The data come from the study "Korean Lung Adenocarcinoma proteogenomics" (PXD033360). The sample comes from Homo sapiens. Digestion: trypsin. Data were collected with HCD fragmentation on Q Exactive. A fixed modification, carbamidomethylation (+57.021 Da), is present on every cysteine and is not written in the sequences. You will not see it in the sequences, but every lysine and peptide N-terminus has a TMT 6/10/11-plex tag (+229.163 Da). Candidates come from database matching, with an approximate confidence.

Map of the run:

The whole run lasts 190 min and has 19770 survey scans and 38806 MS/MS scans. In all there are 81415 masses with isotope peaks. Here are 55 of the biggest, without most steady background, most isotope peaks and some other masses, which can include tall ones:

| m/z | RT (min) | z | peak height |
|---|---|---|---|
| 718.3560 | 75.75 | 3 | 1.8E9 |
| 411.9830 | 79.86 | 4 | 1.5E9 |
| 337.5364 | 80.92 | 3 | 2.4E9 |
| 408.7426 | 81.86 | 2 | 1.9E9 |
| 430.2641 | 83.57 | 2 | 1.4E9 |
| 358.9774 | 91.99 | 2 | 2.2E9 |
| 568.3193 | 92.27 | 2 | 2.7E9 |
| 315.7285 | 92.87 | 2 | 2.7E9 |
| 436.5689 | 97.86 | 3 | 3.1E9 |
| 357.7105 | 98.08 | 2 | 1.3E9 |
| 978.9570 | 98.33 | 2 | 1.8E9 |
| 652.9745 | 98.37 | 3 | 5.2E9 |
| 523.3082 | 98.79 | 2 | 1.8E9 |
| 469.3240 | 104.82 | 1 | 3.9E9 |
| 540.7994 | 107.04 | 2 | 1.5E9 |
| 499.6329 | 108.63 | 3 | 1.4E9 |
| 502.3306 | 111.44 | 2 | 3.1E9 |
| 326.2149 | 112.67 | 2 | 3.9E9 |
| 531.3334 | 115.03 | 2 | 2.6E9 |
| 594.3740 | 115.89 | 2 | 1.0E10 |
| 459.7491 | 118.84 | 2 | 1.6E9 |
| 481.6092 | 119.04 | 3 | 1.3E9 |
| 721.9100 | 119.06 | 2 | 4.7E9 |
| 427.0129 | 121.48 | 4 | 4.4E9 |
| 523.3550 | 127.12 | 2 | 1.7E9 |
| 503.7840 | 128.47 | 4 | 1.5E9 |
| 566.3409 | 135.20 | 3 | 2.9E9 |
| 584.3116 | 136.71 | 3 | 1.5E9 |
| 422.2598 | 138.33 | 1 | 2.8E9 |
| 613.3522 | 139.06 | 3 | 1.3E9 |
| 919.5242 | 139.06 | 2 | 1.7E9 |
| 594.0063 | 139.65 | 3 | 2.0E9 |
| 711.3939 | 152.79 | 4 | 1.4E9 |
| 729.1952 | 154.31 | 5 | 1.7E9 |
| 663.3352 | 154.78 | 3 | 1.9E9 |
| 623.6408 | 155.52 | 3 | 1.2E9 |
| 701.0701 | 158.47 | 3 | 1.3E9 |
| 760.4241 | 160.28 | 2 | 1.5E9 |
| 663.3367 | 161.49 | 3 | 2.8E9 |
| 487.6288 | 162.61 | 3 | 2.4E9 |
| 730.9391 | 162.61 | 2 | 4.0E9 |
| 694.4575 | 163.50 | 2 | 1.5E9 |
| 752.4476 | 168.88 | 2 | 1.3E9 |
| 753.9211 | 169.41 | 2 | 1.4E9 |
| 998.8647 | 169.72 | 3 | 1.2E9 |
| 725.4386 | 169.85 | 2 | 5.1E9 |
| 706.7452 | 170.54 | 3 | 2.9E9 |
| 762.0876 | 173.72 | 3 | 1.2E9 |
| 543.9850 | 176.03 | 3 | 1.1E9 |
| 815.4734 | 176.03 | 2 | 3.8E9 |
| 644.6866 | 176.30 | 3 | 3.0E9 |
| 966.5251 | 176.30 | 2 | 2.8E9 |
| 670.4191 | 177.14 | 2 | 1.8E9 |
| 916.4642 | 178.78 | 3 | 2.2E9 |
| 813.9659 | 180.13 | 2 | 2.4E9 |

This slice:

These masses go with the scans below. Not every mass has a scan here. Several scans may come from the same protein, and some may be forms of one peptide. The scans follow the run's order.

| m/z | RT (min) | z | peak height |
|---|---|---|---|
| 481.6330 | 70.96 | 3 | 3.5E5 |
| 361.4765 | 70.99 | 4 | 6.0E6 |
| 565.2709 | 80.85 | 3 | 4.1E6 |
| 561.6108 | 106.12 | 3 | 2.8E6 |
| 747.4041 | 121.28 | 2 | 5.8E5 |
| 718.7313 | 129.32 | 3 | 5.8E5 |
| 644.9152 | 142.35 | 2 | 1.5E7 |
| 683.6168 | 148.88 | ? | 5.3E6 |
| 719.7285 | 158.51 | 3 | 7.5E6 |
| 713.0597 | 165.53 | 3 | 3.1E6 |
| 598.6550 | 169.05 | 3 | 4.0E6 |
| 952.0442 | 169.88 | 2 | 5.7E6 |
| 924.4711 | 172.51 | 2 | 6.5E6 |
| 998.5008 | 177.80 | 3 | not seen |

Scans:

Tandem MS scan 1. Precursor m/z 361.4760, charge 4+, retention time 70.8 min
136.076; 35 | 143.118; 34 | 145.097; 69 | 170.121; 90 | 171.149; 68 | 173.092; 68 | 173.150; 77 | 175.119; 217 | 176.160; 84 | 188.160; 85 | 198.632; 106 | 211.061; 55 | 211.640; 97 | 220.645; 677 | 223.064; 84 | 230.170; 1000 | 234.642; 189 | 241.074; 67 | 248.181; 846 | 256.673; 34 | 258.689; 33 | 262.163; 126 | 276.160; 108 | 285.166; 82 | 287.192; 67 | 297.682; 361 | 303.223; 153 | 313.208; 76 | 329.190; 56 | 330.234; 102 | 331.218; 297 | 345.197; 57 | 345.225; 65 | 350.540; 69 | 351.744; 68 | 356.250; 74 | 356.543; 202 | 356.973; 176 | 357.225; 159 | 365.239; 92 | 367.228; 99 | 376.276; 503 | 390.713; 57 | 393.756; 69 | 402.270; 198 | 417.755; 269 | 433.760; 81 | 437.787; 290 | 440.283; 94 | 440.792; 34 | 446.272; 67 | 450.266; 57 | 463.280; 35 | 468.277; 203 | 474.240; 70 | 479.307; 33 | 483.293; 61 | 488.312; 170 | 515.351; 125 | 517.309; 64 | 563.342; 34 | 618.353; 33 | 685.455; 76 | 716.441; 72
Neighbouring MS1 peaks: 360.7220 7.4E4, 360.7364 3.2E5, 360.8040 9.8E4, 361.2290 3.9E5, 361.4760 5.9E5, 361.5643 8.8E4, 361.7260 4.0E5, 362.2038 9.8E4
Annotation: y1 +K (376.276), y4 2+ +GIR (351.744), y5 2+ +T (402.270), y6 2+ +A (437.787), y7 2+ +T (488.312), b1 +T (331.218), b2 +H (468.277), b2 2+ (234.642), b3 2+ +T (285.166), b8 3+ (356.543), y2-NH3 (515.351), y4-NH3 (685.455), y5-NH3 2+ (393.756), y7-H2O 2+ (479.307), b2-H2O (450.266), b3-H2O 2+ (276.160), b6-H2O 2+ (390.713), a1 (303.223), a2 (440.283), precursor-H2O 4+ (356.973), whole tag (230.170), precursor-H2O 4+ M+1 (357.225)
Rank 1: THTATGIRK (high, 90%)
Source protein: Integrin alpha-M (ITGAM, P11215)

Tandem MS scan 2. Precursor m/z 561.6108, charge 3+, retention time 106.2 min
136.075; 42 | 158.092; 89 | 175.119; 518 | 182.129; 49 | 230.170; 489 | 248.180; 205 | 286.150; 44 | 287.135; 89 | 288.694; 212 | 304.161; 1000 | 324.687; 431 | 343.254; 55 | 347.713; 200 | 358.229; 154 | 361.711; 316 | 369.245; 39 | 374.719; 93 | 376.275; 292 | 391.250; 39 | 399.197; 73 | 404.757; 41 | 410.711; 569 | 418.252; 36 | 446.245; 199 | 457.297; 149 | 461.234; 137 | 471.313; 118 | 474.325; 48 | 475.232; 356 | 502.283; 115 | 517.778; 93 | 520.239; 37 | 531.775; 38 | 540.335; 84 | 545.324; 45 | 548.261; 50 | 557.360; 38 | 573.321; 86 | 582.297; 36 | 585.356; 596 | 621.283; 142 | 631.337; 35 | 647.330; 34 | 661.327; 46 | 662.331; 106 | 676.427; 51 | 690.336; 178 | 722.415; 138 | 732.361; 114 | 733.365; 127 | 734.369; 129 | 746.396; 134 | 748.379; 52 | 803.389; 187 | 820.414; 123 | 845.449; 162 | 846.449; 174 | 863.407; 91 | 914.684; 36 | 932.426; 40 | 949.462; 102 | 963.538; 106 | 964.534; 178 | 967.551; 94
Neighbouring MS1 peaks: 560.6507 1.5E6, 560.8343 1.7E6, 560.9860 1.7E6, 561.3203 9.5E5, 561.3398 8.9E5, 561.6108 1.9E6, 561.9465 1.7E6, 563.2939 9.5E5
Annotation: y1 +R (175.119), y2 +E (304.161), y4 +TD (520.239), y5 +T (621.283), y6 +L (734.369), y7 +E (863.407), b3 2+ +RFD (324.687), b5 +GD (820.414), b5 2+ (410.711), b6 +E (949.462), b6 2+ (475.232), b7 2+ +L (531.775), b8 2+ +T (582.297), b10 2+ +TD (690.336), y1-NH3 (158.092), y2-H2O (286.150), y2-NH3 (287.135), b3-NH3 (631.337), b5-NH3 (803.389), b6-NH3 (932.426), whole tag (230.170)
Rank 1: RFDGDELTTDER (very high, 99%)
Source protein: Zinc finger ZZ-type and EF-hand domain-containing protein 1 (ZZEF1, O43149)
Further peaks fit a co-eluting peptide: QVQHILASASPSGR, 3+, precursor 560.65. Ions: b2 (457.297), b3 (585.356), y7 (661.327), b4 (722.415), y8 (732.361), y9 (845.449)

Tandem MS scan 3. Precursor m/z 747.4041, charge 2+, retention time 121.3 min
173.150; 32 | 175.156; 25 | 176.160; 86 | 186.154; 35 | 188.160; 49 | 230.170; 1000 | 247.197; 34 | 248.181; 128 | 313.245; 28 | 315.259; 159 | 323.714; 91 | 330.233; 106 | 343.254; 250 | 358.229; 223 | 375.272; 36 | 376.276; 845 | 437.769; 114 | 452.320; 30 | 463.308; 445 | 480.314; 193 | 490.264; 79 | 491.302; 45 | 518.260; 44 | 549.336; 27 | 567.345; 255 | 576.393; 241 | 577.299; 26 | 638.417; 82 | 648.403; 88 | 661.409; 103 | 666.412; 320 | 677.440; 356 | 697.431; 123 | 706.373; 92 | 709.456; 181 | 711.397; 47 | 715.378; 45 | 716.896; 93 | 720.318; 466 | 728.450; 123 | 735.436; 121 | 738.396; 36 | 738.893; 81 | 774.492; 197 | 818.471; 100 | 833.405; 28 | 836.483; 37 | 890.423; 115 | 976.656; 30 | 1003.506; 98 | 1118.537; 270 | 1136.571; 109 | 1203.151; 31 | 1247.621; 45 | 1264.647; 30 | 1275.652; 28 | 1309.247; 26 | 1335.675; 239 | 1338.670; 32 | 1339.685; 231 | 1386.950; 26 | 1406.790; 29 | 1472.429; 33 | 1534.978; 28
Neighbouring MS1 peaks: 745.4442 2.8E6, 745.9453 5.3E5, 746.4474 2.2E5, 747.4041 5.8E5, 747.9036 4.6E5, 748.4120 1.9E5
Annotation: y1 +K (376.276), y2 +D (491.302), y4 +GL (661.409), y5 +L (774.492), y8 +CSD (1136.571), b1 +Q (358.229), b2 +C (518.260), b4 +SD (720.318), b5 +L (833.405), b6 +G (890.423), b7 +L (1003.506), b8 +D (1118.537), a1 (330.233), a2 (490.264), a3 (577.299), precursor-H2O 2+ (738.396), precursor-NH3 2+ (738.893), whole tag (230.170)
Rank 1: QCSDLGLDK (very high, 99%)
Source protein: Decorin (DCN, P07585)

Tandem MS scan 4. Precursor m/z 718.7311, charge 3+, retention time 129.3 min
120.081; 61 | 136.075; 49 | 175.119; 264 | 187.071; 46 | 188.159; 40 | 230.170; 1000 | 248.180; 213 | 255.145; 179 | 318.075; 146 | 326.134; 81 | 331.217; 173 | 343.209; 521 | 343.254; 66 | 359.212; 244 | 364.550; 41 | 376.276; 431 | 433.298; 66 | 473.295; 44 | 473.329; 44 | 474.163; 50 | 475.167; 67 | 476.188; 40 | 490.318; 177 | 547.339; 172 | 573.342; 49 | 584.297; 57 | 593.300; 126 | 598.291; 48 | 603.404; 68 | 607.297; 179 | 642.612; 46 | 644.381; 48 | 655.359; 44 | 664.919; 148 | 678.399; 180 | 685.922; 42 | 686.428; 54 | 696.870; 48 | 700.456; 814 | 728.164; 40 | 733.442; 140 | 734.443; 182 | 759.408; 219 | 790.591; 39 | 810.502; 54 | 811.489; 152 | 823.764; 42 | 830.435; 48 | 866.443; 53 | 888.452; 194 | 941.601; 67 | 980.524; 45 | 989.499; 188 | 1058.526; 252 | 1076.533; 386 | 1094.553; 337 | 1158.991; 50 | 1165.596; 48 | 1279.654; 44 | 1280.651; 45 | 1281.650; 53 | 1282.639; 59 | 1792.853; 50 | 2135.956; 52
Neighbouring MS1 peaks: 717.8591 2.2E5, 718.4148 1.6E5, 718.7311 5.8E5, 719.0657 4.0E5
Annotation: y1 +K (376.276), y2 +N (490.318), y3 +L (603.404), y4 +P (700.456), y6 +LQ (941.601), b1 +L (343.254), b3 +ET (573.342), b4 +A (644.381), b5 +D (759.408), b6 +E (888.452), b7 +T (989.499), b8 +S (1076.533), b9 2+ +H (607.297), y2-NH3 (473.295), y5-NH3 (811.489), b8-H2O (1058.526), b9-H2O 2+ (598.291), whole tag (230.170)
Rank 1: LETADETSHLQPLNK (very high, 99%)
Source protein: Zinc finger ZZ-type and EF-hand domain-containing protein 1 (ZZEF1, O43149)
Further peaks fit a co-eluting peptide: ETFTTGLDAPR, 2+, precursor 718.88. Ions: y1 (175.119), y3 (343.209), y8 (830.435), b6 (866.443), b8 (1094.553), b9 (1165.596)

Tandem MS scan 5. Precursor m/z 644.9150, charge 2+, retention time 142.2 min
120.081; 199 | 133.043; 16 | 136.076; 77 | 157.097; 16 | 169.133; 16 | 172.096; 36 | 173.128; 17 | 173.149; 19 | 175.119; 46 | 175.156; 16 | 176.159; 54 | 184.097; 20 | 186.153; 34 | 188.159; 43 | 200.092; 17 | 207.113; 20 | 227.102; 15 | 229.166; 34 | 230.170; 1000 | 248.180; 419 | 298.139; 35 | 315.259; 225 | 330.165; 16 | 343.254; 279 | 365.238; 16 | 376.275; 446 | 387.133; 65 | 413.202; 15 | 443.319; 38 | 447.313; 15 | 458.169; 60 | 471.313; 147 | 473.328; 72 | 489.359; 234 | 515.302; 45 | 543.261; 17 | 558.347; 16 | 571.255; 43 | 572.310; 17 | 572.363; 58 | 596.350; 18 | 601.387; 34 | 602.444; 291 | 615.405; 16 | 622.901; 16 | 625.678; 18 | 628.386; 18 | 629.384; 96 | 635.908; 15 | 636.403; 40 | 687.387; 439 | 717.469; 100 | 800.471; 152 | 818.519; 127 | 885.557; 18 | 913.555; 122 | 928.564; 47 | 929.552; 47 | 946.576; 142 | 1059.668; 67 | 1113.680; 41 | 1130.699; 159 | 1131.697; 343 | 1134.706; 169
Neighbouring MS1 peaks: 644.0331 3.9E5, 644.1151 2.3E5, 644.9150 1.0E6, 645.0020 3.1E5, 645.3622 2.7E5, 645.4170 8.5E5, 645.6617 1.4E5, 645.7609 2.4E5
Annotation: y1 +K (376.275), y2 +L (489.359), y3 +L (602.444), y4 +D (717.469), y5 +T (818.519), y6 +Q (946.576), b1 +L (343.254), b2 +Q (471.313), b3 +T (572.363), b4 +D (687.387), b5 +L (800.471), b6 +L (913.555), y6-H2O (928.564), y6-NH3 (929.552), a1 (315.259), a2 (443.319), a6 (885.557), precursor-H2O 2+ (635.908), precursor-NH3 2+ (636.403), int TDL (330.165), whole tag (230.170)
Rank 1: LQTDLLK (moderate, 75%) or IQTDILK (very low, 25%)
The I/L forms fit the peaks equally well.
Source protein: Zinc finger ZZ-type and EF-hand domain-containing protein 1 (ZZEF1, O43149) (or a close relative)

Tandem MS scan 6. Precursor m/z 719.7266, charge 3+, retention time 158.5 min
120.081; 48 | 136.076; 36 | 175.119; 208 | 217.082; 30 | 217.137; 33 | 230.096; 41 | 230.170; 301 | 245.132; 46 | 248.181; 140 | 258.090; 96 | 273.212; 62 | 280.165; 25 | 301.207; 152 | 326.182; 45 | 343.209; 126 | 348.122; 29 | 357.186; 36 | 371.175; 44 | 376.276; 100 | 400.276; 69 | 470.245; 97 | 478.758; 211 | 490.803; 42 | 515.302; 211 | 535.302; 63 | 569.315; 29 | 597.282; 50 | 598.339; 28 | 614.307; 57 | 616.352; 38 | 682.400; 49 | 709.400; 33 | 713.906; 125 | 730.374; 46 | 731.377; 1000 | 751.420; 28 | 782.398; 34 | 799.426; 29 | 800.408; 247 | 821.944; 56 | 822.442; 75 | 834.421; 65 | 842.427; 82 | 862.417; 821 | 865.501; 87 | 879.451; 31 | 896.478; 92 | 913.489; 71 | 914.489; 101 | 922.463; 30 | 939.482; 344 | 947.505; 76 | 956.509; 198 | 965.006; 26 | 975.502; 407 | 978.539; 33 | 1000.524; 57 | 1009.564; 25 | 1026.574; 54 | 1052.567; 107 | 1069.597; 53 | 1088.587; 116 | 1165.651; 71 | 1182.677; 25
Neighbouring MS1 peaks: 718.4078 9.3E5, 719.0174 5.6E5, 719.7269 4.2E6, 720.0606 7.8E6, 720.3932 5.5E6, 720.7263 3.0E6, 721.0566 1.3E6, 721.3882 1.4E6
Annotation: y1 +R (175.119), y3 +PA (343.209), y8 (956.509), y8 2+ (478.758), y9 +L (1069.597), y9 2+ (535.302), y10 +I (1182.677), y12 2+ +MI (713.906), y14 2+ +TD (821.944), y15 2+ +D (879.451), b1 +A (301.207), b2 +V (400.276), b3 +D (515.302), b4 +T (616.352), b5 +D (731.377), b6 +M (862.417), b7 +I (975.502), b8 +I (1088.587), y3-NH3 (326.182), y5-NH3 (569.315), y6-NH3 (682.400), y7-NH3 (842.427), y8-NH3 (939.482), y8-NH3 2+ (470.245), y9-NH3 (1052.567), y10-NH3 (1165.651), b4-H2O (598.339), b15-H2O 2+ (947.505), a1 (273.212), a6 (834.421), int DT (217.082), int MI-CO (217.137), int PC-CO (230.096), int MI (245.132), int PC (258.090), int TDM (348.122), int LPC (371.175), int PCLSR (614.307), whole tag (230.170), y14 2+ M+1 (822.442)
Rank 1: AVDTDMIILPCLSRPAR (very high, 99%)
Source protein: Zinc finger ZZ-type and EF-hand domain-containing protein 1 (ZZEF1, O43149)

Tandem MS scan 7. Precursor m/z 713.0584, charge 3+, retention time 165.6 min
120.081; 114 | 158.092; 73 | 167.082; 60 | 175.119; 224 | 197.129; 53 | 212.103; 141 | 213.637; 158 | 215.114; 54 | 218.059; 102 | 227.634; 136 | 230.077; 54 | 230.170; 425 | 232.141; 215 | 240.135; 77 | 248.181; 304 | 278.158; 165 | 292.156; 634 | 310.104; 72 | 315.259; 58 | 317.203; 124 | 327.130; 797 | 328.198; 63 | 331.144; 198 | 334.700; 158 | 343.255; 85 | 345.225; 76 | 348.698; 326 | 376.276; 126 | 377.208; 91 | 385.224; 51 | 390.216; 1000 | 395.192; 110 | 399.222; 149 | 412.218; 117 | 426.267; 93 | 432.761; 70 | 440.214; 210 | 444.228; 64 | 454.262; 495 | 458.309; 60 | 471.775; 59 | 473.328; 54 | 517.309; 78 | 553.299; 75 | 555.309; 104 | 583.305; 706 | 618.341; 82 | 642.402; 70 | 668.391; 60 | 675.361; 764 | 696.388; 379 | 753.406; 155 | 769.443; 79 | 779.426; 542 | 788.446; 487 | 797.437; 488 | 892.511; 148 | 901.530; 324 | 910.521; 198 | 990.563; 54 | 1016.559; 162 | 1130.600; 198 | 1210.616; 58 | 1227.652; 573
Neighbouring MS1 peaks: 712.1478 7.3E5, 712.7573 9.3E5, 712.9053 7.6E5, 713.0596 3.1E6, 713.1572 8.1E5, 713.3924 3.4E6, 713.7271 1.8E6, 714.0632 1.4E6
Annotation: y1 +R (175.119), y2 +G (232.141), y3 +I (345.225), y4 +I (458.309), y5 +C (618.341), y6 +G (675.361), y7 +I (788.446), y8 +L (901.530), y9 +D (1016.559), y10 +N (1130.600), y11 +P (1227.652), b1 +S (317.203), b2 +H (454.262), b2 2+ (227.634), b3 +E (583.305), b3 2+ (292.156), b4 +L (696.388), b4 2+ (348.698), b5 +T (797.437), b5 2+ (399.222), b6 +I (910.521), y1-NH3 (158.092), y2-NH3 (215.114), y3-NH3 (328.198), y11-NH3 (1210.616), b5-H2O (779.426), b5-H2O 2+ (390.216), b6-H2O (892.511), a2 (426.267), a3 (555.309), a4 (668.391), a5 (769.443), int PN (212.103), int GC (218.059), int ND (230.077), int PND (327.130), int IGC (331.144), int IPND (440.214), int LIGC (444.228), int PNDLI (553.299), whole tag (230.170)
Rank 1: SHELTIPNDLIGCIIGR (very high, 99%)
Source protein: Poly(rC)-binding protein 2 (PCBP2, Q15366)

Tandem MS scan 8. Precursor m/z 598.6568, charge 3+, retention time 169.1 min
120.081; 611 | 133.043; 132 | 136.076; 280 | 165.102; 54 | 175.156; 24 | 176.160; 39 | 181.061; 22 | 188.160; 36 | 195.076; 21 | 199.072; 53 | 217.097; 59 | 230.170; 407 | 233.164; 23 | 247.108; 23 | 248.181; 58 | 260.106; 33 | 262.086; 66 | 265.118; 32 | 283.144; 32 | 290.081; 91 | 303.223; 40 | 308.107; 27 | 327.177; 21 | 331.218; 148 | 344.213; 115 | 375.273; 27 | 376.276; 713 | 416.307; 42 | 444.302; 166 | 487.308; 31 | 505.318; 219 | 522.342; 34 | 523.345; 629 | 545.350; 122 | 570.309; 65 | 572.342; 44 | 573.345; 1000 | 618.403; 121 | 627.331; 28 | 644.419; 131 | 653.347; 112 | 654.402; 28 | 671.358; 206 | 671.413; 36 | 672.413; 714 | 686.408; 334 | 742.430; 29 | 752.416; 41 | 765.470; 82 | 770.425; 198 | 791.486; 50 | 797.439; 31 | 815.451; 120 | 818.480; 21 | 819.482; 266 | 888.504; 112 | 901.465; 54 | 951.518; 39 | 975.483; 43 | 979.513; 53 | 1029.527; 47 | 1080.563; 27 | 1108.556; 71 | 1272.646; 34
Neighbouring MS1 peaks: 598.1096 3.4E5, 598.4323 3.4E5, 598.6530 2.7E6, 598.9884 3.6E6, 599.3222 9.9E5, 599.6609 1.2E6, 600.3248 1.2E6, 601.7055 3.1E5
Annotation: y1 +K (376.276), y2 +F (523.345), y3 +Y (686.408), y4 +E (815.451), y5 +C (975.483), b1 +T (331.218), b2 +I (444.302), b3 +E (573.345), b4 +V (672.413), b5 +F (819.482), b6 +C (979.513), b7 +E (1108.556), y4-H2O (797.439), b4-H2O (654.402), a1 (303.223), a2 (416.307), a3 (545.350), a4 (644.419), a5 (791.486), a6 (951.518), a7 (1080.563), int CE-CO (262.086), int CE (290.081), int FC (308.107), imm. F (120.081), imm. C(cam) (133.043), imm. Y (136.076), whole tag (230.170)
Rank 1: TIEVFCEYFK (very high, 99%)
Source protein: AP-1 complex subunit mu-2 (AP1M2, Q9Y6Q5)

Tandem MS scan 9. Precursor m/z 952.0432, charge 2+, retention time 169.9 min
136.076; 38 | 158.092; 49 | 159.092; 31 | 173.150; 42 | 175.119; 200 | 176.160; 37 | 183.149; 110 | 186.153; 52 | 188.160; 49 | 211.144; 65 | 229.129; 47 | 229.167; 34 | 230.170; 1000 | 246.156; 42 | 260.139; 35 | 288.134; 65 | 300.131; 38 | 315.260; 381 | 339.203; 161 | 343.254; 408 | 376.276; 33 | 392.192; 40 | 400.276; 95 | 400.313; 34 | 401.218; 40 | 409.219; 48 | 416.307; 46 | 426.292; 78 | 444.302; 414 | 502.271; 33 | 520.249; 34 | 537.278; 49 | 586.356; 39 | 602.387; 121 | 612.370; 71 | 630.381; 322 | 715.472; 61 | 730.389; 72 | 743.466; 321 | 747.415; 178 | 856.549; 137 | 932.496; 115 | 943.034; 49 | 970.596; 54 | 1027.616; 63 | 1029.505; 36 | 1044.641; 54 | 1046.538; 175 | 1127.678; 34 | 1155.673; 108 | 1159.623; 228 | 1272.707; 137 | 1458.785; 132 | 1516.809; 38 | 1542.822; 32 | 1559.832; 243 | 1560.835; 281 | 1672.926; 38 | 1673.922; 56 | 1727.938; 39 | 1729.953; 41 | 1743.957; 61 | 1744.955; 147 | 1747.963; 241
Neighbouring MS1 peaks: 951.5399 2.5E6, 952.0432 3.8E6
Annotation: y1 +R (175.119), y2 +A (246.156), y3 +Y (409.219), y4 +Q (537.278), y6 +PI (747.415), y8 +GQ (932.496), y9 +N (1046.538), y10 +L (1159.623), y11 +L (1272.707), y12 +W (1458.785), y13 +T (1559.832), b1 +I (343.254), b2 +T (444.302), b3 +W (630.381), b4 +L (743.466), b5 +L (856.549), b6 +N (970.596), b7 +G (1027.616), b8 +Q (1155.673), y1-NH3 (158.092), y2-NH3 (229.129), y3-NH3 (392.192), y4-NH3 (520.249), y6-NH3 (730.389), y9-NH3 (1029.505), b2-H2O (426.292), b3-H2O (612.370), a1 (315.260), a2 (416.307), a3 (602.387), a4 (715.472), a8 (1127.678), precursor-NH3 2+ (943.034), int PI-CO (183.149), int PI (211.144), int TW-CO (260.139), int TW (288.134), int NGQ (300.131), int QPI (339.203), int TWL (401.218), imm. Y (136.076), imm. W (159.092), whole tag (230.170), y13 M+1 (1560.835)
Rank 1: ITWLLNGQPIQYAR via the M+1 peak (very high, 99%)
Source protein: Myosin light chain kinase, smooth muscle (MYLK, Q15746)

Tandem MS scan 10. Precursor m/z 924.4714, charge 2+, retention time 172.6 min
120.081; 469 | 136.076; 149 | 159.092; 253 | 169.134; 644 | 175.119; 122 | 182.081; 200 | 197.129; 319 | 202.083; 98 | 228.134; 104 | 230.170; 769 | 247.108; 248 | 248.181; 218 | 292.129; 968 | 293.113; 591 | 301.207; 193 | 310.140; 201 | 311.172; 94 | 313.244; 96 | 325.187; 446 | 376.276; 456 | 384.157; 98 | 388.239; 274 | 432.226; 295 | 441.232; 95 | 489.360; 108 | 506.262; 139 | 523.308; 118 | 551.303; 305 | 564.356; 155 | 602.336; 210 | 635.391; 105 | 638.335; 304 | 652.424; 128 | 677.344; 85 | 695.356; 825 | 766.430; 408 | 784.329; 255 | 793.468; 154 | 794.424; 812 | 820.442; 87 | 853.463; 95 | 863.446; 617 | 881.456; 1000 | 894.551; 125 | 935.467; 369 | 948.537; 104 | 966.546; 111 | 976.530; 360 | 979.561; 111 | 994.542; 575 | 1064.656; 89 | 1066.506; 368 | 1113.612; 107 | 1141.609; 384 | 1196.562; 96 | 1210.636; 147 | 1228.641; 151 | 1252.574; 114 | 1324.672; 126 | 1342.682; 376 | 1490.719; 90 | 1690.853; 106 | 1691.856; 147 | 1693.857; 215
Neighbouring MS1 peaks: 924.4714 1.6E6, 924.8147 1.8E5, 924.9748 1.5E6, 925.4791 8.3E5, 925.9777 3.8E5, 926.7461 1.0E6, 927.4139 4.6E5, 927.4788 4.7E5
Annotation: y1 +Y (182.081), y2 +Q (310.140), y4 +PV (506.262), b1 +A (301.207), b2 +S (388.239), b3 +Y (551.303), b4 +S (638.335), b5 +G (695.356), b6 +V (794.424), b7 +S (881.456), b8 +L (994.542), b9 +F (1141.609), b10 +S (1228.641), b11 +N (1342.682), y2-H2O (292.129), y2-NH3 (293.113), b5-H2O (677.344), b7-H2O (863.446), b8-H2O (976.530), b10-H2O (1210.636), b11-H2O (1324.672), a3 (523.308), a6 (766.430), a7 (853.463), a8 (966.546), a9 (1113.612), int PV-CO (169.134), int PV (197.129), int SN (202.083), int VQ (228.134), int NPV (311.172), int PVQ (325.187), imm. F (120.081), imm. Y (136.076), whole tag (230.170)
Rank 1: ASYSGVSLFSNPVQY (very high, 99%)
Source protein: Decorin (DCN, P07585)

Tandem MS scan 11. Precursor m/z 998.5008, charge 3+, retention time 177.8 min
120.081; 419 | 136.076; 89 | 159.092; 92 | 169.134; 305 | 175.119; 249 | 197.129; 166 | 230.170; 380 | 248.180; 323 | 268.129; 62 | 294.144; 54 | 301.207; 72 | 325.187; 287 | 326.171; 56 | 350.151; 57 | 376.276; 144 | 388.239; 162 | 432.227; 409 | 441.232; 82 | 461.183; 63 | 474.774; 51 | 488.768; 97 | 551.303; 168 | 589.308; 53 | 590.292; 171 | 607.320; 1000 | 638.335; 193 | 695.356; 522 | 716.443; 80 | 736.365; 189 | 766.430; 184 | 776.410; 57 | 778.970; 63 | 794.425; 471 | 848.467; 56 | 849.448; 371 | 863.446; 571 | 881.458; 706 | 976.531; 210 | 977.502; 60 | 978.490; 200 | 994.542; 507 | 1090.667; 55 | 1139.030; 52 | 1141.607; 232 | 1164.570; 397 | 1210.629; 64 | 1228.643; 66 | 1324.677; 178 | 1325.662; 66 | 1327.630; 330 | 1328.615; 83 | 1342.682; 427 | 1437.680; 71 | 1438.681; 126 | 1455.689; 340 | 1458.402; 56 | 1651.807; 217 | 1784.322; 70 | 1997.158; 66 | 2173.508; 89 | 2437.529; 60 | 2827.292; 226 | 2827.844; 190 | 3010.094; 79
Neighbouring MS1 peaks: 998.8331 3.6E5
Relative to scan 10, this peptide measures about 1145.55 Da heavier. The peaks in common include scan 10's b4, b5, b6, b7, b8, b9, b10 and b11. Shifted by that mass: that scan's y1 to 1327.630 (y10 here), y2 to 1455.689 (y11 here), y4 to 1651.807 (y13 here).
Annotation: y1 +R (175.119), y5 (607.320), y6 +Q[Deamidated] (736.365), y7 +I (849.448), y8 +E (978.490), y9 +W (1164.570), y10 +Y (1327.630), y11 +Q (1455.689), y13 +PV (1651.807), b1 +A (301.207), b2 +S (388.239), b3 +Y (551.303), b4 +S (638.335), b5 +G (695.356), b6 +V (794.425), b7 +S (881.458), b8 +L (994.542), b9 +F (1141.607), b10 +S (1228.643), b11 +N (1342.682), y5-H2O (589.308), y5-NH3 (590.292), y11-H2O (1437.680), b6-H2O (776.410), b7-H2O (863.446), b8-H2O (976.531), b10-H2O (1210.629), b11-H2O (1324.677), b11-NH3 (1325.662), a6 (766.430), int PV-CO (169.134), int PV (197.129), int PVQ (325.187), int YW (350.151), imm. F (120.081), imm. Y (136.076), imm. W (159.092), whole tag (230.170)
Rank 1: ASYSGVSLFSNPVQYWEIQ[Deamidated]PSTFR (very high, 99%)
Source protein: Decorin (DCN, P07585)

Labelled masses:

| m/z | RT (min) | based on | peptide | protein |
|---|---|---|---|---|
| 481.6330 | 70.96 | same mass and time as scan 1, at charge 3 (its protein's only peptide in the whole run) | THTATGIRK | ITGAM (rests on one peptide) |
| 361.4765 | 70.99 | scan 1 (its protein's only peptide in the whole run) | THTATGIRK | ITGAM (rests on one peptide) |
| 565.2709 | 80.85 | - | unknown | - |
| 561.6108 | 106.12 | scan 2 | RFDGDELTTDER | ZZEF1 |
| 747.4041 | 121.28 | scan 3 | QCSDLGLDK | DCN |
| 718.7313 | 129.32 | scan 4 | LETADETSHLQPLNK | ZZEF1 |
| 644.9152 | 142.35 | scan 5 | LQTDLLK (I or L uncertain) | ZZEF1 (or a close relative) |
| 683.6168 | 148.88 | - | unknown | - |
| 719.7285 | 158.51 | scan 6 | AVDTDMIILPCLSRPAR | ZZEF1 |
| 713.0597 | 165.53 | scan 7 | SHELTIPNDLIGCIIGR | PCBP2 |
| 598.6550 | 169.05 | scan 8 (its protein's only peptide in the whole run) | TIEVFCEYFK | AP1M2 (rests on one peptide) |
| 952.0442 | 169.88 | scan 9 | ITWLLNGQPIQYAR via the M+1 peak | MYLK |
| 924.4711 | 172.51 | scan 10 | ASYSGVSLFSNPVQY | DCN |
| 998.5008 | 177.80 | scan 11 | ASYSGVSLFSNPVQYWEIQ[Deamidated]PSTFR | DCN |

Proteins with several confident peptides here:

- Scans 2, 4, 5 and 6: 4 peptides of Zinc finger ZZ-type and EF-hand domain-containing protein 1 (ZZEF1, O43149). These scans cover residues 1444-1458, 2376-2382, 2502-2513 and 2536-2552 of its 2961 residues. 1 of the peptides could also come from a close relative.
- Scans 3, 10 and 11: 3 peptides of Decorin (DCN, P07585). These scans cover residues 66-74 and 322-345 of its 359 residues.